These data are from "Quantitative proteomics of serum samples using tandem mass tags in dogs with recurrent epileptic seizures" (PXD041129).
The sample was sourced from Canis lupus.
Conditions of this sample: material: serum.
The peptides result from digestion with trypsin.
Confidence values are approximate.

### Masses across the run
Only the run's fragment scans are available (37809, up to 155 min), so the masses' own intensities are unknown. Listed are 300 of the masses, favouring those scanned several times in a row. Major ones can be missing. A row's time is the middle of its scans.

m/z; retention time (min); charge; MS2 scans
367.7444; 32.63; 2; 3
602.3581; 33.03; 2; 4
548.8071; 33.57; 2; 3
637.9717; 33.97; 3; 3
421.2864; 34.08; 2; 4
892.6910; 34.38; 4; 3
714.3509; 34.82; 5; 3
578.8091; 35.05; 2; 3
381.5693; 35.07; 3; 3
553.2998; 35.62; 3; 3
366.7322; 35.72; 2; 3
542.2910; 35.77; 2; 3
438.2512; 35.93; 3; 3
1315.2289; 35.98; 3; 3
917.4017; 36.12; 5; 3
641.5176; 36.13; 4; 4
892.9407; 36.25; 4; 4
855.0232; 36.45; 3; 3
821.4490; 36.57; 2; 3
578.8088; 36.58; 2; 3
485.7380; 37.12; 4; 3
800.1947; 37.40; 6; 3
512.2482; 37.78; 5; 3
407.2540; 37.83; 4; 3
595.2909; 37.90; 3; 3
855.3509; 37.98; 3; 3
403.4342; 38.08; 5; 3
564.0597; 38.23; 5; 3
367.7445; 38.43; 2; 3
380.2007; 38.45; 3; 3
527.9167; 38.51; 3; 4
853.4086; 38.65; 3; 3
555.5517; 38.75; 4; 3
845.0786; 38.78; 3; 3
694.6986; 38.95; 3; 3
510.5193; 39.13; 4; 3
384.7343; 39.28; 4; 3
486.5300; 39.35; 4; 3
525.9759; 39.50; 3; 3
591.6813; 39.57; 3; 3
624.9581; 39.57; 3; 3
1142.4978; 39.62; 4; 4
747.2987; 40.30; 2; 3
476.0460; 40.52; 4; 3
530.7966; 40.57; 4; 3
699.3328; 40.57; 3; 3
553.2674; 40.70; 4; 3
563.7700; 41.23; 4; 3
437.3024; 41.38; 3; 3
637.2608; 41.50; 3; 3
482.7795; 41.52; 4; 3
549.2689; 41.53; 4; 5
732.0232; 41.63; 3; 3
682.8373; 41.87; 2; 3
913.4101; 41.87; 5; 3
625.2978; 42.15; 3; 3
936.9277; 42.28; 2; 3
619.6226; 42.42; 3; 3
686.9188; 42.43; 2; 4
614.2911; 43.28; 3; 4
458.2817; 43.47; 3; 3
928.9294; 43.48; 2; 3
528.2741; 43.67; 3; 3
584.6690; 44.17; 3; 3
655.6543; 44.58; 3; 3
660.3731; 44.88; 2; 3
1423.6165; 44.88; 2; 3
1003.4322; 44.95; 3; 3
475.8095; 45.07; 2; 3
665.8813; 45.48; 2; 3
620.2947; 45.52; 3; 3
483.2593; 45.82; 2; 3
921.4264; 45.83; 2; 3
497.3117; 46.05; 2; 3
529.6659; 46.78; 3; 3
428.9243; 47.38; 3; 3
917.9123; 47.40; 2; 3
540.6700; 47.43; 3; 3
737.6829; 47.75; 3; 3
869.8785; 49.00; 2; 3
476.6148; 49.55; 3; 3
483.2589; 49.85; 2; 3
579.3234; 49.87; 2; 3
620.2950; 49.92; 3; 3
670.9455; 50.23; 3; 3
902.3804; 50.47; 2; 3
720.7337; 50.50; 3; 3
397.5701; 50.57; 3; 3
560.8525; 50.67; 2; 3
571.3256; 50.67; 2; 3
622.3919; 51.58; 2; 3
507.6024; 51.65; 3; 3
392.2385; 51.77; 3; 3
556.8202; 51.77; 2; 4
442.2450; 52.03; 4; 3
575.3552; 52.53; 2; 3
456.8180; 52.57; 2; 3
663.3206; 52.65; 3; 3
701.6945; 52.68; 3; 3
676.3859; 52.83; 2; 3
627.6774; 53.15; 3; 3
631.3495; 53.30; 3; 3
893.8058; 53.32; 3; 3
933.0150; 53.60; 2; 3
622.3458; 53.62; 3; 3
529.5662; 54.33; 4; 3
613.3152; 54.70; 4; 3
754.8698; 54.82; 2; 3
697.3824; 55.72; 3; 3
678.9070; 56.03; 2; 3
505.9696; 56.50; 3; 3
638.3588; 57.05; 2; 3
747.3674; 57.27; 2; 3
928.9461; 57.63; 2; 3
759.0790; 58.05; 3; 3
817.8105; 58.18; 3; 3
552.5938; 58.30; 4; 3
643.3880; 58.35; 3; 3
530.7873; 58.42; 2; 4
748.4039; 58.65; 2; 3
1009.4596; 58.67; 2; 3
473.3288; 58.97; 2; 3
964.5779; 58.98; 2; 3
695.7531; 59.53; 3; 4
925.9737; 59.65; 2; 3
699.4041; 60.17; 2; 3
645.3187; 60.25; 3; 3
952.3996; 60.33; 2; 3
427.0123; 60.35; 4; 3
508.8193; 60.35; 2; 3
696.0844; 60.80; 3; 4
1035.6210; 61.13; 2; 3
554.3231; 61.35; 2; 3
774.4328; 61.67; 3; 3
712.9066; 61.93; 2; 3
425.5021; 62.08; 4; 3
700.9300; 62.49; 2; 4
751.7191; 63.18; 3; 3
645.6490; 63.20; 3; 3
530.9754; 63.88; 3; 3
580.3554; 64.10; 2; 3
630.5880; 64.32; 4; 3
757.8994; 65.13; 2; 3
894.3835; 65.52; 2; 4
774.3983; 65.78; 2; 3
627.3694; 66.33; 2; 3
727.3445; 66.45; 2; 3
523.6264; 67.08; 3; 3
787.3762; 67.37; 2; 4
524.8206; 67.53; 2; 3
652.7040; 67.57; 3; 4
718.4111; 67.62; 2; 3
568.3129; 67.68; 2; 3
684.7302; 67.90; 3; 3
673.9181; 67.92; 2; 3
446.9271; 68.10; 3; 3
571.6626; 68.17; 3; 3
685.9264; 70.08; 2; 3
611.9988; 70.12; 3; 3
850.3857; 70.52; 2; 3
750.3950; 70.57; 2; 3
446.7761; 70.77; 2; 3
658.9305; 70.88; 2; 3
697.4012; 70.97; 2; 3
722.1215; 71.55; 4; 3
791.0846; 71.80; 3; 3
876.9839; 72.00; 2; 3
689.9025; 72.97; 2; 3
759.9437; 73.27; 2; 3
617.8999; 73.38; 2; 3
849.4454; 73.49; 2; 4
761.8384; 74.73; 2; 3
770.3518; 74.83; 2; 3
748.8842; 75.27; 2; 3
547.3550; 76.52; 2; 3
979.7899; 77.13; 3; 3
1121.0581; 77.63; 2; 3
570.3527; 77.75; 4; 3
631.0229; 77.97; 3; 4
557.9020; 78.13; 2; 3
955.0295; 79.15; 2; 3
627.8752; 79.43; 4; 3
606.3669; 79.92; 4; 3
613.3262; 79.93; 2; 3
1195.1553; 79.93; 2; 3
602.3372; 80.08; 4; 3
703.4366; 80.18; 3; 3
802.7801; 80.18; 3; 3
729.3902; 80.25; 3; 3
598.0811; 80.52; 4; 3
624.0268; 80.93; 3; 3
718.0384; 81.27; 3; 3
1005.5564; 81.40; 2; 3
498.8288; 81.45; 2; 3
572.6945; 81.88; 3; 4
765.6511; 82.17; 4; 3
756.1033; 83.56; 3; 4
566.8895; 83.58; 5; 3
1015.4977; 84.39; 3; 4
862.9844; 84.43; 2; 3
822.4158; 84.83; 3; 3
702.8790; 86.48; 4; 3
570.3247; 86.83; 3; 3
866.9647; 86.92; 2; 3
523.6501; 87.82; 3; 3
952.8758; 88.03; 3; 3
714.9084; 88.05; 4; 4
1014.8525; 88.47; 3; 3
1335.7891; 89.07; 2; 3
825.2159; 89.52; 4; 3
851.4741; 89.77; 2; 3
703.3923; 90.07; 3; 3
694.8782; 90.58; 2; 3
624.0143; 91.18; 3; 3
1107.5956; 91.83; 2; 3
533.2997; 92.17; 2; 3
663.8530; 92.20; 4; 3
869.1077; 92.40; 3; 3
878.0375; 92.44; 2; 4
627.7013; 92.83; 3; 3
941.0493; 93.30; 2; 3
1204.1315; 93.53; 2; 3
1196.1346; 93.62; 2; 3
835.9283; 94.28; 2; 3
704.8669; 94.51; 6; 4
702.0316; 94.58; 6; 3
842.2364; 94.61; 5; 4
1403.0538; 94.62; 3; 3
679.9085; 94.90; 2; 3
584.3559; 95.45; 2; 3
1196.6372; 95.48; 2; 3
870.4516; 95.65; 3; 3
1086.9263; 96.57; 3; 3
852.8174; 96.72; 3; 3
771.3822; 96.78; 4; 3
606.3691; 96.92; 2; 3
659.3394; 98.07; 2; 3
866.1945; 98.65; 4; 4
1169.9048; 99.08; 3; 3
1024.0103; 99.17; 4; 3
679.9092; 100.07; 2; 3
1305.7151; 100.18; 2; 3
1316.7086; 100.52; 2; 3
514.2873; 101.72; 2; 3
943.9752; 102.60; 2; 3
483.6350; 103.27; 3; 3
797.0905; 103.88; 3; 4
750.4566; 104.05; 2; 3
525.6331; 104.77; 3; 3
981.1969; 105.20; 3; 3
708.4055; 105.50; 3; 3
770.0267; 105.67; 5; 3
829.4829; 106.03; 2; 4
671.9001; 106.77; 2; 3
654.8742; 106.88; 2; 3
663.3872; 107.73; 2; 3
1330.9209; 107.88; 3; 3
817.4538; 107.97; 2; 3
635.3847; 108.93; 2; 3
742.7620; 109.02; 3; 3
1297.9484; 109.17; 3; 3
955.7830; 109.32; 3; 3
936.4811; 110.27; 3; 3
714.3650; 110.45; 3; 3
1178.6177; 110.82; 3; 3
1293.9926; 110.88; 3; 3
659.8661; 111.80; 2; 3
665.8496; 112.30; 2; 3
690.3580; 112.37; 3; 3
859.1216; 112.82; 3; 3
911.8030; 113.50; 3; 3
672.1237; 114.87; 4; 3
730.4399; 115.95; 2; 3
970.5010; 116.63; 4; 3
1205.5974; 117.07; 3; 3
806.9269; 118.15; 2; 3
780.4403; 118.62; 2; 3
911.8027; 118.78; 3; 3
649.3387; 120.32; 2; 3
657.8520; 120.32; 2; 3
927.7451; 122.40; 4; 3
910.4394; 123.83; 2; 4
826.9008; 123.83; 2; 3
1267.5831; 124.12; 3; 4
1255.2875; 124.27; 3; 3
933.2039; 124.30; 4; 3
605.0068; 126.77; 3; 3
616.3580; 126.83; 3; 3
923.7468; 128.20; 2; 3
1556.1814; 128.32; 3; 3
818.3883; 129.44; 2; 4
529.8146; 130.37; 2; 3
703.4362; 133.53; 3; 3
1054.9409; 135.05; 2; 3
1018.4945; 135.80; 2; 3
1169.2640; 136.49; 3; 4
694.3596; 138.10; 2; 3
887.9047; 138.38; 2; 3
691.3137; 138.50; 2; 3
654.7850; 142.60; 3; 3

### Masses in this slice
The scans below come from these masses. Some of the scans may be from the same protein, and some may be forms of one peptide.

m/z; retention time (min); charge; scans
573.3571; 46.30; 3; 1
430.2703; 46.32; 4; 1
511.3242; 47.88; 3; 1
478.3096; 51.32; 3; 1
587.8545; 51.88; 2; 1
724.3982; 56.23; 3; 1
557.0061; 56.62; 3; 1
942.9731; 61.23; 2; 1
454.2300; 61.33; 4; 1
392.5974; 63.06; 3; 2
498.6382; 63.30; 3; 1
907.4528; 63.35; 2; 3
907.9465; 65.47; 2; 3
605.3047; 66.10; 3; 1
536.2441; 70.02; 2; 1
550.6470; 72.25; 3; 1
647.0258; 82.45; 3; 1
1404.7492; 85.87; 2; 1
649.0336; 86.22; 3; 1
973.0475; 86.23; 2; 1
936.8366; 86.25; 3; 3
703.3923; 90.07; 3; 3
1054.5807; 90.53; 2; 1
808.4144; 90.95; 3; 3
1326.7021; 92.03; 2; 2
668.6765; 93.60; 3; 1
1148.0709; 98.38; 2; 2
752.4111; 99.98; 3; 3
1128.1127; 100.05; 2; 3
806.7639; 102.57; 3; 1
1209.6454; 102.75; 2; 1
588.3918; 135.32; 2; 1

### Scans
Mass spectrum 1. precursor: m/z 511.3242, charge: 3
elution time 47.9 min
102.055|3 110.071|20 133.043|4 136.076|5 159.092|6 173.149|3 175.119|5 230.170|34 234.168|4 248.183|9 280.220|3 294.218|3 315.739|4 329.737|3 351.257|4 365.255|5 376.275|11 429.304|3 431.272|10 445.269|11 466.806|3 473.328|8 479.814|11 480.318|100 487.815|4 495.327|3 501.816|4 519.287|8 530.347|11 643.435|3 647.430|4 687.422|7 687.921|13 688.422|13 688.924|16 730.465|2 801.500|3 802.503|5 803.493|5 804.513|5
Peptide: (tmt)-K(tmt)AAC(cam)LGPK(tmt)
ID confidence: very strong
Source protein: Albumin (ALB, P49822)
Fragment matches: 133.043 (immonium C(cam)), 230.170 (tag ion), 294.218 (b1++), 329.737 (b2++), 365.255 (b3++), 376.275 (y1), 445.269 (b4++), 473.328 (y2), 501.816 (b5++), 530.347 (y3), 643.435 (y4)

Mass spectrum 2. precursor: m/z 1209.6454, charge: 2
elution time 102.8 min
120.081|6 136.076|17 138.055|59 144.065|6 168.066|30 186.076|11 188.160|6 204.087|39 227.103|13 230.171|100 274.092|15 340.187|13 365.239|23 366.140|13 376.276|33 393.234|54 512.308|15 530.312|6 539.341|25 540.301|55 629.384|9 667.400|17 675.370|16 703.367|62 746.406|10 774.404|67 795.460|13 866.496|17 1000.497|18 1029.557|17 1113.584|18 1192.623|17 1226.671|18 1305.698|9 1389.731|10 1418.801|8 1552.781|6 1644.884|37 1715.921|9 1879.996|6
Peptide: (tmt)-YFYAPELLYYAQQYK(tmt)
ID confidence: very strong
Source protein: Albumin (ALB, P49822)
Fragment matches: 120.081 (immonium F), 136.076 (immonium Y), 227.103 (internal PE), 230.171 (tag ion), 340.187 (internal PEL), 365.239 (a1), 376.276 (y1), 393.234 (b1), 512.308 (a2), 539.341 (y2), 540.301 (b2), 667.400 (y3), 675.370 (a3), 703.367 (b3), 746.406 (a4), 774.404 (b4), 795.460 (y4), 866.496 (y5), 1000.497 (b6), 1029.557 (y6), 1113.584 (b7), 1192.623 (y7), 1226.671 (b8), 1305.698 (y8), 1389.731 (b9), 1418.801 (y9), 1552.781 (b10), 1644.884 (y11), 1715.921 (y12)

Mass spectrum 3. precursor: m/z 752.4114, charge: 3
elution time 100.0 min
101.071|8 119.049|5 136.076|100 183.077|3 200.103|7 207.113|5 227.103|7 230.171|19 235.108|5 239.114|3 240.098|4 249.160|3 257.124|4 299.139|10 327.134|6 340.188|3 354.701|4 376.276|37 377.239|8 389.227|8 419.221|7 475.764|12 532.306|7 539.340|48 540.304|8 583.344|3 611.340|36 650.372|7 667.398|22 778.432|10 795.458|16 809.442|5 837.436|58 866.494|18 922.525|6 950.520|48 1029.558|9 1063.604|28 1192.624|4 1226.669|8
Against scan 2, the neutral mass is about 163.06 Da lighter. The peaks in common include scan 2's y1, y2, y3, y4, y5, y6 and y7. Moved by the same mass: scan 2's b2 to 377.239 (b1 here), b3 to 540.304 (b2 here), b4 to 611.340 (b3 here), b6 to 837.436 (b5 here), b7 to 950.520 (b6 here).
Peptide: (tmt)-FYAPELLYYAQQYK(tmt)
ID confidence: very strong
Source protein: Albumin (ALB, P49822)
Fragment matches: 101.071 (immonium Q), 136.076 (immonium Y), 200.103 (internal AQ), 207.113 (internal YA-CO), 227.103 (internal PE), 230.171 (tag ion), 235.108 (internal YA), 257.124 (internal QQ), 299.139 (internal YY-CO), 327.134 (internal YY), 340.188 (internal PEL), 376.276 (y1), 377.239 (b1), 539.340 (y2), 540.304 (b2), 583.344 (a3), 611.340 (b3), 650.372 (y3-NH3), 667.398 (y3), 778.432 (y4-NH3), 795.458 (y4), 809.442 (a5), 837.436 (b5), 866.494 (y5), 922.525 (a6), 950.520 (b6), 1029.558 (y6), 1063.604 (b7), 1192.624 (y7), 1226.669 (b8)

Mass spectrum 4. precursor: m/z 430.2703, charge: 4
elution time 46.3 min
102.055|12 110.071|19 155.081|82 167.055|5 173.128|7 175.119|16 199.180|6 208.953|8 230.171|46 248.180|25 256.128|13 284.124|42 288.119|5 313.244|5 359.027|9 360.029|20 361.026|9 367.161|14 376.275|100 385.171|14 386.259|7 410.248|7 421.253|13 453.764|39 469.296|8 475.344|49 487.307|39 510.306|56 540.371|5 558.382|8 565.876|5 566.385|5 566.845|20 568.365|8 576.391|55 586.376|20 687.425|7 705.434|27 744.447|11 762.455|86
Peptide: EK(tmt)VLLSSAK(tmt)ER
ID confidence: very strong
Source protein: Albumin (ALB, P49822)
Fragment matches: 102.055 (a1), 175.119 (y1), 230.171 (tag ion), 410.248 (y5++), 453.764 (y6++), 469.296 (b2-H2O), 487.307 (b2), 510.306 (y7++), 558.382 (a3), 566.845 (y8++), 568.365 (b3-H2O), 586.376 (b3)

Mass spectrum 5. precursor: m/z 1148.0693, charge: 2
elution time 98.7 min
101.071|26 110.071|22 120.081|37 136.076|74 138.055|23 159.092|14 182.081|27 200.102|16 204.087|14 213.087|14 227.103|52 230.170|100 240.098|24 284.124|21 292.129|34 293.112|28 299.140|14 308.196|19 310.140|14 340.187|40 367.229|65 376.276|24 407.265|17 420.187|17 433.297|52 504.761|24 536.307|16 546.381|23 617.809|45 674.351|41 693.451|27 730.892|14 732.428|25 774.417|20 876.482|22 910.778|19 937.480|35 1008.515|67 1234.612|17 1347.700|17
Peptide: (tmt)-HPYFYAPELLYYAQQY
ID confidence: very strong
Source protein: Albumin (ALB, P49822)
Fragment matches: 101.071 (immonium Q), 110.071 (immonium H), 120.081 (immonium F), 136.076 (immonium Y), 182.081 (y1), 200.102 (internal AQ), 227.103 (internal PE), 230.170 (tag ion), 292.129 (y2-H2O), 293.112 (y2-NH3), 310.140 (y2), 340.187 (internal PEL), 367.229 (b1), 420.187 (y3-H2O), 617.809 (b8++), 674.351 (b9++), 730.892 (b10++), 774.417 (b4), 937.480 (b5), 1008.515 (b6), 1234.612 (b8), 1347.700 (b9)

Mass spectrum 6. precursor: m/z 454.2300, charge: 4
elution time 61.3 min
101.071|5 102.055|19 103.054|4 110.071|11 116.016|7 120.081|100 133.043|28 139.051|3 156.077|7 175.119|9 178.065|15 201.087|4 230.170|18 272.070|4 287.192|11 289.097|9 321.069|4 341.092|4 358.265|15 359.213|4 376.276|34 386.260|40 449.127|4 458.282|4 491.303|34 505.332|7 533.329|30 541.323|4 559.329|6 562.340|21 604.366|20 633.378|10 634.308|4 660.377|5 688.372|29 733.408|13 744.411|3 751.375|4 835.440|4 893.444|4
Peptide: (tmt)-GVFAEC(cam)C(cam)QAADK(tmt)
ID confidence: very strong
Source protein: Albumin (ALB, P49822)
Fragment matches: 101.071 (immonium Q), 102.055 (immonium E), 120.081 (immonium F), 133.043 (immonium C(cam)), 201.087 (internal AE), 230.170 (tag ion), 287.192 (b1), 289.097 (internal C(cam)Q), 321.069 (internal C(cam)C(cam)), 358.265 (a2), 376.276 (y1), 386.260 (b2), 449.127 (internal C(cam)C(cam)Q), 491.303 (y2), 505.332 (a3), 533.329 (b3), 562.340 (y3), 604.366 (b4), 633.378 (y4), 733.408 (b5), 744.411 (y5-NH3), 893.444 (b6)

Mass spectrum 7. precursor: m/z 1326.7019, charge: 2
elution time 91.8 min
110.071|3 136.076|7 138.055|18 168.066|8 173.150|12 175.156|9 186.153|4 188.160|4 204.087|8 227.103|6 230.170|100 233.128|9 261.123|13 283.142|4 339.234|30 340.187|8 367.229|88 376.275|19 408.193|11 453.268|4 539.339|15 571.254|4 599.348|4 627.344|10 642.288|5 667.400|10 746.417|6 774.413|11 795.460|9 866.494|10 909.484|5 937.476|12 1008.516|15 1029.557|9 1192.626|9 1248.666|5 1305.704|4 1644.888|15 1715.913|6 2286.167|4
Relative to scan 2, the neutral mass is about 234.11 Da heavier. The peaks in common include scan 2's y3, y4, y5, y6, y7, y8, y11 and y12. Moved by the same mass: scan 2's b1 to 627.344 (b3 here), b2 to 774.413 (b4 here), b3 to 937.476 (b5 here), b4 to 1008.516 (b6 here).
Peptide: (tmt)-HPYFYAPELLYYAQQYK(tmt)
ID confidence: very strong
Source protein: Albumin (ALB, P49822)
Fragment matches: 110.071 (immonium H), 136.076 (immonium Y), 227.103 (internal PE), 230.170 (tag ion), 233.128 (internal PY-CO), 261.123 (internal PY), 339.234 (a1), 340.187 (internal PEL), 367.229 (b1), 376.275 (y1), 408.193 (internal PYF), 453.268 (internal PELL), 539.339 (y2), 571.254 (internal PYFY), 599.348 (a3), 627.344 (b3), 642.288 (internal PYFYA), 667.400 (y3), 746.417 (a4), 774.413 (b4), 795.460 (y4), 866.494 (y5), 909.484 (a5), 937.476 (b5), 1008.516 (b6), 1029.557 (y6), 1192.626 (y7), 1305.704 (y8), 1644.888 (y11), 1715.913 (y12), 2286.167 (y16)

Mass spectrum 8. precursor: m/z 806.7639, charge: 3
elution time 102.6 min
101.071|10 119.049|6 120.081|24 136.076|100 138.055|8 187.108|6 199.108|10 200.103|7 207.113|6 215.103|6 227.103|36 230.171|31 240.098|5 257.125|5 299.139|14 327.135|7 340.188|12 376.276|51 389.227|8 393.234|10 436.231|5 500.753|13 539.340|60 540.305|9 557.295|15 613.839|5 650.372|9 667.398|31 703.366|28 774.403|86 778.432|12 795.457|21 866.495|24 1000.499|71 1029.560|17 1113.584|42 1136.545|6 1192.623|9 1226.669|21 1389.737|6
Same neutral mass as scan 2, at another charge and at about the same time. Shared peaks include that scan's b9, y1, y2, y3, y4, y5, y6 and y7.
Peptide: (tmt)-YFYAPELLYYAQQYK(tmt)
ID confidence: very strong
Source protein: Albumin (ALB, P49822)
Fragment matches: 101.071 (immonium Q), 120.081 (immonium F), 136.076 (immonium Y), 199.108 (internal PE-CO), 200.103 (internal AQ), 227.103 (internal PE), 230.171 (tag ion), 257.125 (internal QQ), 299.139 (internal YY-CO), 327.135 (internal YY), 340.188 (internal PEL), 376.276 (y1), 393.234 (b1), 539.340 (y2), 540.305 (b2), 650.372 (y3-NH3), 667.398 (y3), 703.366 (b3), 774.403 (b4), 778.432 (y4-NH3), 795.457 (y4), 866.495 (y5), 1000.499 (b6), 1029.560 (y6), 1113.584 (b7), 1192.623 (y7), 1226.669 (b8), 1389.737 (b9)

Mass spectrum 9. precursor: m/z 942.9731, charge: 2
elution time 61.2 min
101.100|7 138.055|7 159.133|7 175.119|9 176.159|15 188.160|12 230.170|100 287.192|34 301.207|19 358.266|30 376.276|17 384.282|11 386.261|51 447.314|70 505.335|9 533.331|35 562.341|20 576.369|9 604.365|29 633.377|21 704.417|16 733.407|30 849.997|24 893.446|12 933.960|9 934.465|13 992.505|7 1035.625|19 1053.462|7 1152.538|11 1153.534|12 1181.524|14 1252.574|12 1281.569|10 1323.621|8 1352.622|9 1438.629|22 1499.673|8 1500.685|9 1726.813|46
Against scan 6, this peptide measures about 71.04 Da heavier. The peaks in common include scan 6's b1, b2, b3, b4, b5 and b6. Shifted by that mass: scan 6's y1 to 447.314 (y2 here), y2 to 562.341 (y3 here), y3 to 633.377 (y4 here), y4 to 704.417 (y5 here).
Peptide: (tmt)-GVFAEC(cam)C(cam)QAADK(tmt)A
ID confidence: very strong
Source protein: Albumin (ALB, P49822)
Fragment matches: 230.170 (tag ion), 287.192 (b1), 358.266 (a2), 386.261 (b2), 447.314 (y2), 505.335 (a3), 533.331 (b3), 562.341 (y3), 576.369 (a4), 604.365 (b4), 633.377 (y4), 704.417 (y5), 733.407 (b5), 893.446 (b6), 933.960 (precursor-H2O++), 934.465 (precursor-NH3++), 992.505 (y7), 1053.462 (b7), 1152.538 (y8), 1153.534 (a8), 1181.524 (b8), 1252.574 (b9), 1281.569 (y9), 1323.621 (b10), 1352.622 (y10), 1438.629 (b11), 1499.673 (y11), 1500.685 (y11 isotope)

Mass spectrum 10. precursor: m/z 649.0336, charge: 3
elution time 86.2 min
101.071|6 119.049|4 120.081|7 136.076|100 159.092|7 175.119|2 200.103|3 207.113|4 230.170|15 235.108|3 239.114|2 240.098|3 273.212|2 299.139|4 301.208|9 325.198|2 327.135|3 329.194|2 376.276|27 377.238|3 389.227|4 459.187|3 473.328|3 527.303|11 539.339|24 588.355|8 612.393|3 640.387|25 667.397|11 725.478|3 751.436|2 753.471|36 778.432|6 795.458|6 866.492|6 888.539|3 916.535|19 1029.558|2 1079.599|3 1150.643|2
Relative to scan 3, this peptide measures about 310.13 Da lighter. The peaks in common include that scan's y1, y2, y3, y4, y5 and y6. Moved by the same mass: that scan's b3 to 301.208 (b1 here), b5 to 527.303 (b3 here), b6 to 640.387 (b4 here), b7 to 753.471 (b5 here), b8 to 916.535 (b6 here).
Peptide: (tmt)-APELLYYAQQYK(tmt)
ID confidence: very strong
Source protein: Albumin (ALB, P49822)
Fragment matches: 101.071 (immonium Q), 136.076 (immonium Y), 200.103 (internal AQ), 207.113 (internal YA-CO), 230.170 (tag ion), 235.108 (internal YA), 273.212 (a1), 299.139 (internal YY-CO), 301.208 (b1), 327.135 (internal YY), 376.276 (y1), 527.303 (b3), 539.339 (y2), 612.393 (a4), 640.387 (b4), 667.397 (y3), 725.478 (a5), 753.471 (b5), 778.432 (y4-NH3), 795.458 (y4), 866.492 (y5), 888.539 (a6), 916.535 (b6), 1029.558 (y6), 1079.599 (b7), 1150.643 (b8)

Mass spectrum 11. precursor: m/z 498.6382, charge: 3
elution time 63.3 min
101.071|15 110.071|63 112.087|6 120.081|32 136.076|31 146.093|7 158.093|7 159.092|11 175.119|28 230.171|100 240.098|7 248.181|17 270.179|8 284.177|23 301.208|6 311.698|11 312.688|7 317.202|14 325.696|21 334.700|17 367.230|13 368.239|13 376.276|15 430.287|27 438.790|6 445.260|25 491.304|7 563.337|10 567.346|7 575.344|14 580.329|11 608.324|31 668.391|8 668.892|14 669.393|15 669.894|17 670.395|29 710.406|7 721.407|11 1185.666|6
Peptide: (tmt)-AFK(tmt)AWSVAR
ID confidence: strong
Source protein: Albumin (ALB, P49822)
Fragment matches: 112.087 (immonium R-NH3), 120.081 (immonium F), 158.093 (y1-NH3), 159.092 (immonium W), 175.119 (y1), 230.171 (tag ion), 301.208 (b1), 438.790 (b4++), 575.344 (b6++)

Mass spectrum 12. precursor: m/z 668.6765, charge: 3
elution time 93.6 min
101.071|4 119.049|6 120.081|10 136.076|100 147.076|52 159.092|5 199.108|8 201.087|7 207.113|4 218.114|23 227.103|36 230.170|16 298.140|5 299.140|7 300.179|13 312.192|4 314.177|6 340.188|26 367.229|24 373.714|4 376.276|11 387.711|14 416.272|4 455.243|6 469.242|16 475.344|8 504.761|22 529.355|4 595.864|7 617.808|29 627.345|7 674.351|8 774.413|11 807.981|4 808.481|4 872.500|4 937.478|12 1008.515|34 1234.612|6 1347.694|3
Relative to scan 5, the neutral mass is about 291.12 Da lighter. The peaks in common include scan 5's b1, b4, b5, b6, b8, b8++, b9 and b9++.
Peptide: (tmt)-HPYFYAPELLYYAQ
ID confidence: very strong
Source protein: Albumin (ALB, P49822)
Fragment matches: 101.071 (immonium Q), 120.081 (immonium F), 136.076 (immonium Y), 147.076 (y1), 199.108 (internal PE-CO), 201.087 (y2-NH3), 218.114 (y2), 227.103 (internal PE), 230.170 (tag ion), 298.140 (internal APE), 314.177 (b3++), 340.188 (internal PEL), 367.229 (b1), 387.711 (b4++), 469.242 (b5++), 504.761 (b6++), 617.808 (b8++), 627.345 (b3), 674.351 (b9++), 774.413 (b4), 937.478 (b5), 1008.515 (b6), 1234.612 (b8), 1347.694 (b9)

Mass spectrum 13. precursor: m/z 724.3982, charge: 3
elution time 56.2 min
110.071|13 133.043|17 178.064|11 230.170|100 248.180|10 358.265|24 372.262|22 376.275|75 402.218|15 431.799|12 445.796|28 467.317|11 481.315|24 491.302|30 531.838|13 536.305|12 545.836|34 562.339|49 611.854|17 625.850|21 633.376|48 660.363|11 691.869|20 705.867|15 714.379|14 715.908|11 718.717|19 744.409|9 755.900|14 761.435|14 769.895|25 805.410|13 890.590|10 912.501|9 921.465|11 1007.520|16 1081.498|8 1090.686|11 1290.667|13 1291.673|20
Against scan 6, this peptide measures about 357.28 Da heavier. The peaks in common include that scan's y1, y2, y3 and y4. Shifted by that mass: scan 6's b3 to 890.590 (b4 here).
Peptide: (tmt)-K(tmt)GVFAEC(cam)C(cam)QAADK(tmt)
ID confidence: strong
Source protein: Albumin (ALB, P49822)
Fragment matches: 133.043 (immonium C(cam)), 230.170 (tag ion), 358.265 (y1-H2O), 372.262 (b3++), 376.275 (y1), 445.796 (b4++), 481.315 (b5++), 491.302 (y2), 545.836 (b6++), 562.339 (y3), 625.850 (b7++), 633.376 (y4), 705.867 (b8++), 718.717 (precursor-NH3+++), 744.409 (y5-NH3), 761.435 (y5), 769.895 (b9++), 805.410 (b10++), 890.590 (b4), 921.465 (y6), 1081.498 (y7)

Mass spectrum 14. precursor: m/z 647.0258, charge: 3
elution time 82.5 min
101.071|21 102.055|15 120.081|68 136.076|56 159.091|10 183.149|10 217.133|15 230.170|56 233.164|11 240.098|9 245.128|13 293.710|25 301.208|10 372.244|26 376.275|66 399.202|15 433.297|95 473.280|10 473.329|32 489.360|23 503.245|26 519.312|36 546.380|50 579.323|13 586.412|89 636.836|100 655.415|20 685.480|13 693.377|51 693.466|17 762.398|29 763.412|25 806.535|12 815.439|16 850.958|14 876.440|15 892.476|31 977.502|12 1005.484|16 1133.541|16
Peptide: (tmt)-AAFQDNEQLFLGK(tmt)
ID confidence: very strong
Source protein: Albumin (ALB, P49822)
Fragment matches: 101.071 (immonium Q), 102.055 (immonium E), 120.081 (immonium F), 230.170 (tag ion), 301.208 (b1), 372.244 (b2), 376.275 (y1), 433.297 (y2), 519.312 (b3), 546.380 (y3), 762.398 (b5), 806.535 (y5), 876.440 (b6), 1005.484 (b7), 1133.541 (b8)

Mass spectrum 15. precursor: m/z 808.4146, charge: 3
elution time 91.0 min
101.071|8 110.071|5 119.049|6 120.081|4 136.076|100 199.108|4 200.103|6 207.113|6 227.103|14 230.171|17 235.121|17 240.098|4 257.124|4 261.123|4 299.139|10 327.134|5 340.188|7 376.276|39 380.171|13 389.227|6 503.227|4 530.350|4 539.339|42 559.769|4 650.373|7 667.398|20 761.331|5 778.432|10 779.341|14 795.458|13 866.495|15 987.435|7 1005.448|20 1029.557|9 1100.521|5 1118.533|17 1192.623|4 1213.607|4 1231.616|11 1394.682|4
Against scan 7, this peptide measures about 229.17 Da lighter. Recurring here: scan 7's y1, y2, y3, y4, y5, y6 and y7.
Peptide: HPYFYAPELLYYAQQYK(tmt)
ID confidence: very strong
Source protein: Albumin (ALB, P49822)
Fragment matches: 101.071 (immonium Q), 110.071 (immonium H), 120.081 (immonium F), 136.076 (immonium Y), 199.108 (internal PE-CO), 200.103 (internal AQ), 227.103 (internal PE), 230.171 (tag ion), 235.121 (b2), 257.124 (internal QQ), 261.123 (internal PY), 299.139 (internal YY-CO), 327.134 (internal YY), 340.188 (internal PEL), 376.276 (y1), 380.171 (b3-H2O), 503.227 (b8++), 539.339 (y2), 559.769 (b9++), 650.373 (y3-NH3), 667.398 (y3), 778.432 (y4-NH3), 795.458 (y4), 866.495 (y5), 987.435 (b8-H2O), 1005.448 (b8), 1029.557 (y6), 1100.521 (b9-H2O), 1118.533 (b9), 1192.623 (y7), 1213.607 (b10-H2O), 1231.616 (b10), 1394.682 (b11)

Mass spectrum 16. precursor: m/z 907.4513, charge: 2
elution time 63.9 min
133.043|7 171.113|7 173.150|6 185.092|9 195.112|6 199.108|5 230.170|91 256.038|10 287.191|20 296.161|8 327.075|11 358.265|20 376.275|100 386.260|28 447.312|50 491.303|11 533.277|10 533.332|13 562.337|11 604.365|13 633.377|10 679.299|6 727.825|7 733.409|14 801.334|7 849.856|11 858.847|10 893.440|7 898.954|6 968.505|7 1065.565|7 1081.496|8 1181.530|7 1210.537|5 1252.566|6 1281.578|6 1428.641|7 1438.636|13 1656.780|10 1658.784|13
Same neutral mass as scan 6, in a different charge state, but 3 min later. Shared peaks include scan 6's b3, b4, b5, b6, y1, y2, y3 and y4.
Peptide: (tmt)-GVFAEC(cam)C(cam)QAADK(tmt)
ID confidence: very strong
Source protein: Albumin (ALB, P49822)
Fragment matches: 133.043 (immonium C(cam)), 230.170 (tag ion), 287.191 (b1), 358.265 (a2), 376.275 (y1), 386.260 (b2), 491.303 (y2), 533.332 (b3), 562.337 (y3), 604.365 (b4), 633.377 (y4), 733.409 (b5), 893.440 (b6), 1081.496 (y7), 1181.530 (b8), 1210.537 (y8), 1252.566 (b9), 1281.578 (y9), 1428.641 (y10), 1438.636 (b11)

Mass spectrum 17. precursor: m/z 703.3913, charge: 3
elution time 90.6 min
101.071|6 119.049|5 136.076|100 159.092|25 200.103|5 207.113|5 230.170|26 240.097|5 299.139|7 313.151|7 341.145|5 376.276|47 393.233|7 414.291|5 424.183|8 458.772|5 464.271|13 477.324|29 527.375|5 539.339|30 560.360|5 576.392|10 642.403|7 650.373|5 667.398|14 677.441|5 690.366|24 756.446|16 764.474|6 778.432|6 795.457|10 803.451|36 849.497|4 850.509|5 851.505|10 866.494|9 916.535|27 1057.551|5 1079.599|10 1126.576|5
Against scan 3, the neutral mass is about 147.06 Da lighter. Shared peaks include scan 3's y1, y2, y3, y4 and y5. Shifted by that mass: that scan's b3 to 464.271 (b2 here), b5 to 690.366 (b4 here), b6 to 803.451 (b5 here), b7 to 916.535 (b6 here), b8 to 1079.599 (b7 here).
Peptide: (tmt)-YAPELLYYAQQYK(tmt)
ID confidence: very strong
Source protein: Albumin (ALB, P49822)
Fragment matches: 101.071 (immonium Q), 136.076 (immonium Y), 200.103 (internal AQ), 230.170 (tag ion), 376.276 (y1), 393.233 (b1), 464.271 (b2), 539.339 (y2), 650.373 (y3-NH3), 667.398 (y3), 690.366 (b4), 778.432 (y4-NH3), 795.457 (y4), 803.451 (b5), 866.494 (y5), 916.535 (b6), 1079.599 (b7)

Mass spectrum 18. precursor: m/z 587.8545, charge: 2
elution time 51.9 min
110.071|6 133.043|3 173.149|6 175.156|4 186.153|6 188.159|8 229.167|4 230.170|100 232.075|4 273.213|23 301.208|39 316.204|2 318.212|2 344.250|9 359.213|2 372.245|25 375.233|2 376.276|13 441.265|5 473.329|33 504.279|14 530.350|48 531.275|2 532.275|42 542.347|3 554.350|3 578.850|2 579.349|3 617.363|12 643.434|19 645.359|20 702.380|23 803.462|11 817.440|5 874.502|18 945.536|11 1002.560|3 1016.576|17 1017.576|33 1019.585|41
Relative to scan 1, this peptide measures about 357.26 Da lighter. The peaks in common include scan 1's y1, y2, y3 and y4.
Peptide: (tmt)-AAC(cam)LGPK(tmt)
ID confidence: very strong
Source protein: Albumin (ALB, P49822)
Fragment matches: 133.043 (immonium C(cam)), 230.170 (tag ion), 232.075 (internal AC(cam)), 273.213 (a1), 301.208 (b1), 344.250 (a2), 372.245 (b2), 376.276 (y1), 473.329 (y2), 504.279 (a3), 530.350 (y3), 532.275 (b3), 578.850 (precursor-H2O++), 579.349 (precursor-H2O++ isotope), 617.363 (a4), 643.434 (y4), 645.359 (b4), 702.380 (b5), 803.462 (y5), 874.502 (y6)

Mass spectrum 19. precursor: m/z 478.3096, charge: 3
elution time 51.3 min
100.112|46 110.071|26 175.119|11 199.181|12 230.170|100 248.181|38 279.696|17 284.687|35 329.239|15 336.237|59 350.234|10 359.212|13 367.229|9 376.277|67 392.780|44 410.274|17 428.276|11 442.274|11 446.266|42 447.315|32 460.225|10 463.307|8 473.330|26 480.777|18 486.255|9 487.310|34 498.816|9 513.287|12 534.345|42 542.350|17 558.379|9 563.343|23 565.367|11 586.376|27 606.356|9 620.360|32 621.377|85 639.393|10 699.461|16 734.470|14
Peptide: EK(tmt)VLLSSAK(tmt)
ID confidence: strong
Source protein: Albumin (ALB, P49822)
Fragment matches: 230.170 (tag ion), 284.687 (b3-H2O++), 350.234 (b4++), 376.277 (y1), 447.315 (y2), 487.310 (b2), 534.345 (y3), 558.379 (a3), 586.376 (b3), 621.377 (y4), 699.461 (b4)

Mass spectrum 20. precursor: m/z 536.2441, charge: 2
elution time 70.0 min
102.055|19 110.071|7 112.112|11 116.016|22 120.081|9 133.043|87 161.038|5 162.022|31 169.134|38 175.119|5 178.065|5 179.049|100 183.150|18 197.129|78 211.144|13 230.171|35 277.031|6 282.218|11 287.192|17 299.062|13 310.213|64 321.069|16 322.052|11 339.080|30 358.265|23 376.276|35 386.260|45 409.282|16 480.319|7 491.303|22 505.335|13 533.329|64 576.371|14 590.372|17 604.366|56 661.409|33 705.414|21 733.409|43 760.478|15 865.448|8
Against scan 16, this peptide measures about 742.41 Da lighter. Shared peaks include that scan's b1, b2, b3, b4 and b5. Moved by the same mass: that scan's y7 to 339.080 (y2 here).
Peptide: (tmt)-GVFAEC(cam)C(cam)
ID confidence: very strong
Source protein: Albumin (ALB, P49822)
Fragment matches: 102.055 (immonium E), 120.081 (immonium F), 133.043 (immonium C(cam)), 161.038 (y1-H2O), 179.049 (y1), 230.171 (tag ion), 287.192 (b1), 321.069 (y2-H2O), 339.080 (y2), 358.265 (a2), 386.260 (b2), 505.335 (a3), 533.329 (b3), 576.371 (a4), 604.366 (b4), 705.414 (a5), 733.409 (b5)

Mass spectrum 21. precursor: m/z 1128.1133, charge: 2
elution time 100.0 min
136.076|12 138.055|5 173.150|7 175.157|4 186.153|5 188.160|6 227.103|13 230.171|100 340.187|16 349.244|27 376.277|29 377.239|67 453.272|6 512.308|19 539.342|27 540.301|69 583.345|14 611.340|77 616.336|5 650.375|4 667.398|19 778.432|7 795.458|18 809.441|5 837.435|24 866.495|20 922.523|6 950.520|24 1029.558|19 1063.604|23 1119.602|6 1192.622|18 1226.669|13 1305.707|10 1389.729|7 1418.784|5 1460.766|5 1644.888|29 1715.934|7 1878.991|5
Same neutral mass as scan 3, in a different charge state and at about the same time. Shared peaks include that scan's b8, y1, y2, y3, y4, y5, y6 and y7.
Peptide: (tmt)-FYAPELLYYAQQYK(tmt)
ID confidence: very strong
Source protein: Albumin (ALB, P49822)
Fragment matches: 136.076 (immonium Y), 227.103 (internal PE), 230.171 (tag ion), 340.187 (internal PEL), 349.244 (a1), 376.277 (y1), 377.239 (b1), 453.272 (internal PELL), 512.308 (a2), 539.342 (y2), 540.301 (b2), 583.345 (a3), 611.340 (b3), 616.336 (internal PELLY), 650.375 (y3-NH3), 667.398 (y3), 778.432 (y4-NH3), 795.458 (y4), 809.441 (a5), 837.435 (b5), 866.495 (y5), 922.523 (a6), 950.520 (b6), 1029.558 (y6), 1063.604 (b7), 1119.602 (precursor-NH3++), 1192.622 (y7), 1226.669 (b8), 1305.707 (y8), 1389.729 (b9), 1418.784 (y9), 1460.766 (b10), 1644.888 (y11), 1715.934 (y12), 1878.991 (y13)

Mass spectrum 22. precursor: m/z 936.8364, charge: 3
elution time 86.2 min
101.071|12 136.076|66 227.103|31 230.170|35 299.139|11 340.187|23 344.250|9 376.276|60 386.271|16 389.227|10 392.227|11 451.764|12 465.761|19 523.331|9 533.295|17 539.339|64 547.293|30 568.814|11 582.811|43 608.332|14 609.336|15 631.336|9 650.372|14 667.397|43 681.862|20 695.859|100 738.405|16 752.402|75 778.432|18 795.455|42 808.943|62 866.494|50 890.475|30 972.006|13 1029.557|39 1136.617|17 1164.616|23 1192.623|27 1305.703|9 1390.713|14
Compared with scan 7, the neutral mass is about 156.10 Da heavier. Shared peaks include scan 7's y1, y2, y3, y4, y5, y6, y7 and y8. Moved by the same mass: scan 7's b1 to 523.331 (b2 here), b6 to 1164.616 (b7 here).
Peptide: (tmt)-RHPYFYAPELLYYAQQYK(tmt)
ID confidence: very strong
Source protein: Albumin (ALB, P49822)
Fragment matches: 101.071 (immonium Q), 136.076 (immonium Y), 227.103 (internal PE), 230.170 (tag ion), 340.187 (internal PEL), 376.276 (y1), 386.271 (b1), 392.227 (b4++), 465.761 (b5++), 523.331 (b2), 539.339 (y2), 547.293 (b6++), 582.811 (b7++), 631.336 (b8++), 650.372 (y3-NH3), 667.397 (y3), 695.859 (b9++), 752.402 (b10++), 778.432 (y4-NH3), 795.455 (y4), 808.943 (b11++), 866.494 (y5), 890.475 (b12++), 972.006 (b13++), 1029.557 (y6), 1136.617 (a7), 1164.616 (b7), 1192.623 (y7), 1305.703 (y8), 1390.713 (b9)

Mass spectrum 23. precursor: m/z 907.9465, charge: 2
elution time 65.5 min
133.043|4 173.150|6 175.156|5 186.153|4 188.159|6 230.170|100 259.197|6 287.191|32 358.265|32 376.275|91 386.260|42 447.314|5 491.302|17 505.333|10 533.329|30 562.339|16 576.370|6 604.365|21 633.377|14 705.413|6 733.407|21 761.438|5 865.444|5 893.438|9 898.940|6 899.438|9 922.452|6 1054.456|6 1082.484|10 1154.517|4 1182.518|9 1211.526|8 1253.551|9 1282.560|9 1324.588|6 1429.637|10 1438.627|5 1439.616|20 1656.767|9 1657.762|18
Against scan 6, the neutral mass is about 0.99 Da heavier. Recurring here: scan 6's b3, b4, b5, b6, y1, y2, y3 and y4.
Peptide: (tmt)-GVFAEC(cam)C(cam)Q(deam)AADK(tmt)
ID confidence: very strong
Source protein: Albumin (ALB, P49822)
Fragment matches: 133.043 (immonium C(cam)), 230.170 (tag ion), 259.197 (a1), 287.191 (b1), 358.265 (a2), 376.275 (y1), 386.260 (b2), 491.302 (y2), 505.333 (a3), 533.329 (b3), 562.339 (y3), 576.370 (a4), 604.365 (b4), 633.377 (y4), 705.413 (a5), 733.407 (b5), 865.444 (a6), 893.438 (b6), 898.940 (precursor-H2O++), 899.438 (precursor-NH3++), 922.452 (y6), 1082.484 (y7), 1154.517 (a8), 1182.518 (b8), 1211.526 (y8), 1253.551 (b9), 1282.560 (y9), 1324.588 (b10), 1429.637 (y10), 1439.616 (b11)

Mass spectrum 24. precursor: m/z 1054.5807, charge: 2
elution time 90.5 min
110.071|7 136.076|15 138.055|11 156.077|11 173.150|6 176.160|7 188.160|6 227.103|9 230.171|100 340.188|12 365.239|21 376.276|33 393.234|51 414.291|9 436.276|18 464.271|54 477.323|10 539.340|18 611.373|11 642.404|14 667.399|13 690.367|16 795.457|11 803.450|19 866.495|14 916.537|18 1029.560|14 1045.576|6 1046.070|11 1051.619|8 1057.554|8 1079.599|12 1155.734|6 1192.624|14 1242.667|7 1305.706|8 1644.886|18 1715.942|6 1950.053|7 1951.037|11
The same neutral mass as scan 17, in a different charge state and at about the same time. Shared peaks include scan 17's b5, b6, b7, y1, y2, y3, y4 and y5.
Peptide: (tmt)-YAPELLYYAQQYK(tmt)
ID confidence: very strong
Source protein: Albumin (ALB, P49822)
Fragment matches: 136.076 (immonium Y), 227.103 (internal PE), 230.171 (tag ion), 340.188 (internal PEL), 365.239 (a1), 376.276 (y1), 393.234 (b1), 436.276 (a2), 464.271 (b2), 539.340 (y2), 667.399 (y3), 690.367 (b4), 795.457 (y4), 803.450 (b5), 866.495 (y5), 916.537 (b6), 1029.560 (y6), 1045.576 (precursor-H2O++), 1046.070 (precursor-NH3++), 1079.599 (b7), 1192.624 (y7), 1242.667 (b8), 1305.706 (y8), 1644.886 (y11)

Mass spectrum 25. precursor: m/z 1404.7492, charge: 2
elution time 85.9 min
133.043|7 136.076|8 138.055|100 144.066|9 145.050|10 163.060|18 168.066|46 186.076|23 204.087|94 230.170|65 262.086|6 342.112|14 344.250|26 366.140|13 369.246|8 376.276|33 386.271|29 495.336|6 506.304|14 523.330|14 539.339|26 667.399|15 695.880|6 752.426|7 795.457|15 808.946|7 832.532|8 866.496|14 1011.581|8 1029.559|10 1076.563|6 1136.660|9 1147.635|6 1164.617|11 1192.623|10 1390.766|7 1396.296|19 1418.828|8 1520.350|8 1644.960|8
The same neutral mass as scan 22, at another charge and at about the same time. Recurring here: that scan's b11++, y1, y2, y3, y4, y5, y6 and y7.
Peptide: (tmt)-RHPYFYAPELLYYAQQYK(tmt)
ID confidence: very strong
Source protein: Albumin (ALB, P49822)
Fragment matches: 136.076 (immonium Y), 230.170 (tag ion), 376.276 (y1), 386.271 (b1), 495.336 (a2), 506.304 (b2-NH3), 523.330 (b2), 539.339 (y2), 667.399 (y3), 795.457 (y4), 808.946 (b11++), 866.496 (y5), 1029.559 (y6), 1076.563 (b6-NH3), 1164.617 (b7), 1192.623 (y7)

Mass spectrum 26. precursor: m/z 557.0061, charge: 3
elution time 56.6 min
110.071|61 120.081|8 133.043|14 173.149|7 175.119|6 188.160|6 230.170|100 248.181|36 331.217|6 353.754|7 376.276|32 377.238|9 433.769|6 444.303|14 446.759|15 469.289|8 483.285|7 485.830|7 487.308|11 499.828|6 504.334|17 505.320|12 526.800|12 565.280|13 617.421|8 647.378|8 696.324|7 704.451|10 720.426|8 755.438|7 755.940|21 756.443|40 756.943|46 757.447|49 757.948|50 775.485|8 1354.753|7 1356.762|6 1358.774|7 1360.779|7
Peptide: (tmt)-FK(tmt)C(cam)ASLQK(tmt)
ID confidence: very strong
Source protein: Albumin (ALB, P49822)
Fragment matches: 120.081 (immonium F), 133.043 (immonium C(cam)), 230.170 (tag ion), 376.276 (y1), 377.238 (b1), 483.285 (b4++), 487.308 (y2-NH3), 504.334 (y2), 526.800 (b5++), 617.421 (y3), 647.378 (b7++), 704.451 (y4), 775.485 (y5)

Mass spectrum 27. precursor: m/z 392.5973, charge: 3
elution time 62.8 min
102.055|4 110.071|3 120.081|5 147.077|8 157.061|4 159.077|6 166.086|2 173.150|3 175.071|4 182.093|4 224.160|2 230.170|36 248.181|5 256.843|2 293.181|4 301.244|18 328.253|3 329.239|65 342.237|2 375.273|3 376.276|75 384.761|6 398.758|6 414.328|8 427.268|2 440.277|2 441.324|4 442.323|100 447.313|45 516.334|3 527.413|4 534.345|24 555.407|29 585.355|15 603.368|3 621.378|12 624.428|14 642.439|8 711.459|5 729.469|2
Relative to scan 19, the neutral mass is about 257.14 Da lighter. Shared peaks include scan 19's y1, y2, y3 and y4. Moved by the same mass: scan 19's b3 to 329.239 (b1 here), b4 to 442.323 (b2 here).
Peptide: (tmt)-VLLSSAK(tmt)
ID confidence: very strong
Source protein: Albumin (ALB, P49822)
Fragment matches: 147.077 (internal SS-CO), 157.061 (internal SS-H2O), 159.077 (internal SA), 175.071 (internal SS), 224.160 (y2++), 230.170 (tag ion), 301.244 (a1), 329.239 (b1), 376.276 (y1), 414.328 (a2), 442.323 (b2), 447.313 (y2), 516.334 (y3-H2O), 527.413 (a3), 534.345 (y3), 555.407 (b3), 603.368 (y4-H2O), 621.378 (y4), 624.428 (b4-H2O), 642.439 (b4), 711.459 (b5-H2O), 729.469 (b5)

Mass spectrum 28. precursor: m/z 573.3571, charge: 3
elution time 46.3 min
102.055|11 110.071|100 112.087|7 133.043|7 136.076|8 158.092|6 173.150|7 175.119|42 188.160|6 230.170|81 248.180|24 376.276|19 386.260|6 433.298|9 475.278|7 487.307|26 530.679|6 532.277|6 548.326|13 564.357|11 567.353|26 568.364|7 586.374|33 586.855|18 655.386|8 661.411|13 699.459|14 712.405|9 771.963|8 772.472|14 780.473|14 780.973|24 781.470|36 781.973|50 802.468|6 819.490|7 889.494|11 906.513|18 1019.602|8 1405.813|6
The same neutral mass as scan 4, at another charge and at about the same time. The peaks in common include scan 4's b2, b3 and y1.
Peptide: EK(tmt)VLLSSAK(tmt)ER
ID confidence: very strong
Source protein: Albumin (ALB, P49822)
Fragment matches: 102.055 (a1), 112.087 (immonium R-NH3), 158.092 (y1-NH3), 175.119 (y1), 230.170 (tag ion), 487.307 (b2), 567.353 (precursor-H2O+++), 568.364 (b3-H2O), 586.374 (b3), 699.459 (b4), 772.472 (b10++), 819.490 (y5), 889.494 (y6-NH3), 906.513 (y6), 1019.602 (y7)

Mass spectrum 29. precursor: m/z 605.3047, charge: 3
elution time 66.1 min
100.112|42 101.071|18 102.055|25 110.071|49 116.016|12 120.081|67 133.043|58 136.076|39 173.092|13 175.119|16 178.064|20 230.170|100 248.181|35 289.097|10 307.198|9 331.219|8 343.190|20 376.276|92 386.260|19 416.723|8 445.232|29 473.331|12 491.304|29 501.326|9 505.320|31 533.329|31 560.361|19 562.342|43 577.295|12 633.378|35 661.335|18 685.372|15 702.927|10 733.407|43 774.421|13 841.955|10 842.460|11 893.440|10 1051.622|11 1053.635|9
Same neutral mass as scan 6, in a different charge state, but 5 min later. Recurring here: that scan's b2, b3, b5, b6, y1, y2, y3 and y4.
Peptide: (tmt)-GVFAEC(cam)C(cam)QAADK(tmt)
ID confidence: very strong
Source protein: Albumin (ALB, P49822)
Fragment matches: 101.071 (immonium Q), 102.055 (immonium E), 120.081 (immonium F), 133.043 (immonium C(cam)), 230.170 (tag ion), 376.276 (y1), 386.260 (b2), 491.304 (y2), 533.329 (b3), 562.342 (y3), 633.378 (y4), 733.407 (b5), 893.440 (b6)

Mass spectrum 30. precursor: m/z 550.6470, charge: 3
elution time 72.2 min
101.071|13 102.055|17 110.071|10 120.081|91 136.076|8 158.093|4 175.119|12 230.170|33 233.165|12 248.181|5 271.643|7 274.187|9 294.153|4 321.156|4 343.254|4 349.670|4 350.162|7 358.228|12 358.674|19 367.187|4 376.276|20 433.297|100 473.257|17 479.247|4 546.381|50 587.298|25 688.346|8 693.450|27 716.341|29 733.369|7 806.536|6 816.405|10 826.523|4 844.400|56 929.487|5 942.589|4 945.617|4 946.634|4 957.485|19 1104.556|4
Compared with scan 14, the neutral mass is about 289.14 Da lighter. Recurring here: that scan's y1, y2, y3 and y5. Moved by the same mass: scan 14's b5 to 473.257 (b2 here), b6 to 587.298 (b3 here), b7 to 716.341 (b4 here), b8 to 844.400 (b5 here).
Peptide: (tmt)-QDNEQLFLGK(tmt)
ID confidence: very strong
Source protein: Albumin (ALB, P49822)
Fragment matches: 101.071 (immonium Q), 102.055 (immonium E), 120.081 (immonium F), 230.170 (tag ion), 358.228 (b1), 376.276 (y1), 433.297 (y2), 473.257 (b2), 546.381 (y3), 587.298 (b3), 688.346 (a4), 693.450 (y4), 716.341 (b4), 806.536 (y5), 816.405 (a5), 844.400 (b5), 929.487 (a6), 957.485 (b6), 1104.556 (b7)

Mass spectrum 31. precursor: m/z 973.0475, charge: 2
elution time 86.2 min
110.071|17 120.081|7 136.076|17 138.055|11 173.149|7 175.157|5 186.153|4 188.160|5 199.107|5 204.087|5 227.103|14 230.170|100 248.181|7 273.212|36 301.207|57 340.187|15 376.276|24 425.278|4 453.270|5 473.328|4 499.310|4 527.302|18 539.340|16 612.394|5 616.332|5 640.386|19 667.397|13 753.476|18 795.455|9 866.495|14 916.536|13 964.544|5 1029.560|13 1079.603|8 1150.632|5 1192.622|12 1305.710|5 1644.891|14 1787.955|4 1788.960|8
Same neutral mass as scan 10, in a different charge state and at about the same time. The peaks in common include scan 10's b7, b8, y1, y2, y3, y4, y5 and y6.
Peptide: (tmt)-APELLYYAQQYK(tmt)
ID confidence: very strong
Source protein: Albumin (ALB, P49822)
Fragment matches: 136.076 (immonium Y), 199.107 (internal PE-CO), 227.103 (internal PE), 230.170 (tag ion), 273.212 (a1), 301.207 (b1), 340.187 (internal PEL), 376.276 (y1), 453.270 (internal PELL), 499.310 (a3), 527.302 (b3), 539.340 (y2), 612.394 (a4), 616.332 (internal PELLY), 640.386 (b4), 667.397 (y3), 753.476 (b5), 795.455 (y4), 866.495 (y5), 916.536 (b6), 964.544 (precursor-NH3++), 1029.560 (y6), 1079.603 (b7), 1150.632 (b8), 1192.622 (y7), 1305.710 (y8), 1644.891 (y11)

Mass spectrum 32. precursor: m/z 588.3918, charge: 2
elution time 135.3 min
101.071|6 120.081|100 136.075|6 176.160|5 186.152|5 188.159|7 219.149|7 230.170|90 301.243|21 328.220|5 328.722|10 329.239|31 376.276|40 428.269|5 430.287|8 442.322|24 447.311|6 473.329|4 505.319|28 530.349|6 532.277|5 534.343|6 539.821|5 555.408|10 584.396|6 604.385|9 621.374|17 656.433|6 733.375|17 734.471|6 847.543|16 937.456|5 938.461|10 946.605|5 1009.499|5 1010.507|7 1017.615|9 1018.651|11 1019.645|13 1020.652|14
Same neutral mass as scan 27, in a different charge state, but 73 min later. The peaks in common include scan 27's b1, b2, b3, y1, y2, y3 and y4.
Peptide: (tmt)-VLLSSAK(tmt)
ID confidence: very strong
Source protein: Albumin (ALB, P49822)
Fragment matches: 230.170 (tag ion), 301.243 (a1), 329.239 (b1), 376.276 (y1), 430.287 (y2-NH3), 442.322 (b2), 447.311 (y2), 534.343 (y3), 555.408 (b3), 621.374 (y4), 734.471 (y5), 847.543 (y6)

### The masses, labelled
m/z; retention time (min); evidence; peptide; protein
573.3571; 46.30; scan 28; EK(tmt)VLLSSAK(tmt)ER; ALB
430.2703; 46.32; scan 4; EK(tmt)VLLSSAK(tmt)ER; ALB
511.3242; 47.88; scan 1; (tmt)-K(tmt)AAC(cam)LGPK(tmt); ALB
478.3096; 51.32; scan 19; EK(tmt)VLLSSAK(tmt); ALB
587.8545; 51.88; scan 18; (tmt)-AAC(cam)LGPK(tmt); ALB
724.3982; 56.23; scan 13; (tmt)-K(tmt)GVFAEC(cam)C(cam)QAADK(tmt); ALB
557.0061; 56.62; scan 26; (tmt)-FK(tmt)C(cam)ASLQK(tmt); ALB
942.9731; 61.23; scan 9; (tmt)-GVFAEC(cam)C(cam)QAADK(tmt)A; ALB
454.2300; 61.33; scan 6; (tmt)-GVFAEC(cam)C(cam)QAADK(tmt); ALB
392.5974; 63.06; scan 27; (tmt)-VLLSSAK(tmt); ALB
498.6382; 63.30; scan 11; (tmt)-AFK(tmt)AWSVAR; ALB
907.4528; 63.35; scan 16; (tmt)-GVFAEC(cam)C(cam)QAADK(tmt); ALB
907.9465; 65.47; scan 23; (tmt)-GVFAEC(cam)C(cam)Q(deam)AADK(tmt); ALB
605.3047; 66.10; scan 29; (tmt)-GVFAEC(cam)C(cam)QAADK(tmt); ALB
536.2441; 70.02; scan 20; (tmt)-GVFAEC(cam)C(cam); ALB
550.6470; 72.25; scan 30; (tmt)-QDNEQLFLGK(tmt); ALB
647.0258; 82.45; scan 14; (tmt)-AAFQDNEQLFLGK(tmt); ALB
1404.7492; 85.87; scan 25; (tmt)-RHPYFYAPELLYYAQQYK(tmt); ALB
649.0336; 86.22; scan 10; (tmt)-APELLYYAQQYK(tmt); ALB
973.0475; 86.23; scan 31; (tmt)-APELLYYAQQYK(tmt); ALB
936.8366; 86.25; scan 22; (tmt)-RHPYFYAPELLYYAQQYK(tmt); ALB
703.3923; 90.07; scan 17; (tmt)-YAPELLYYAQQYK(tmt); ALB
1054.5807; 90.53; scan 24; (tmt)-YAPELLYYAQQYK(tmt); ALB
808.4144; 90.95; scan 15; HPYFYAPELLYYAQQYK(tmt); ALB
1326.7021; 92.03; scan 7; (tmt)-HPYFYAPELLYYAQQYK(tmt); ALB
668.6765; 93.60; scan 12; (tmt)-HPYFYAPELLYYAQ; ALB
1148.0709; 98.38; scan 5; (tmt)-HPYFYAPELLYYAQQY; ALB
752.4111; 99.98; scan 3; (tmt)-FYAPELLYYAQQYK(tmt); ALB
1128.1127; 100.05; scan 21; (tmt)-FYAPELLYYAQQYK(tmt); ALB
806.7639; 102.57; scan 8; (tmt)-YFYAPELLYYAQQYK(tmt); ALB
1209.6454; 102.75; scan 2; (tmt)-YFYAPELLYYAQQYK(tmt); ALB
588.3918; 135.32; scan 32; (tmt)-VLLSSAK(tmt); ALB

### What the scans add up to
- Scans 1, 2, 3, 4, 5, 6, 7, 8, 9, 10, 11, 12, 13, 14, 15, 16, 17, 18, 19, 20, 21, 22, 23, 24, 25, 26, 27, 28, 29, 30, 31 and 32: 21 peptides of Albumin (ALB, P49822). These scans cover residues 149-161, 169-205, 211-229 and 234-242 of its 608 residues.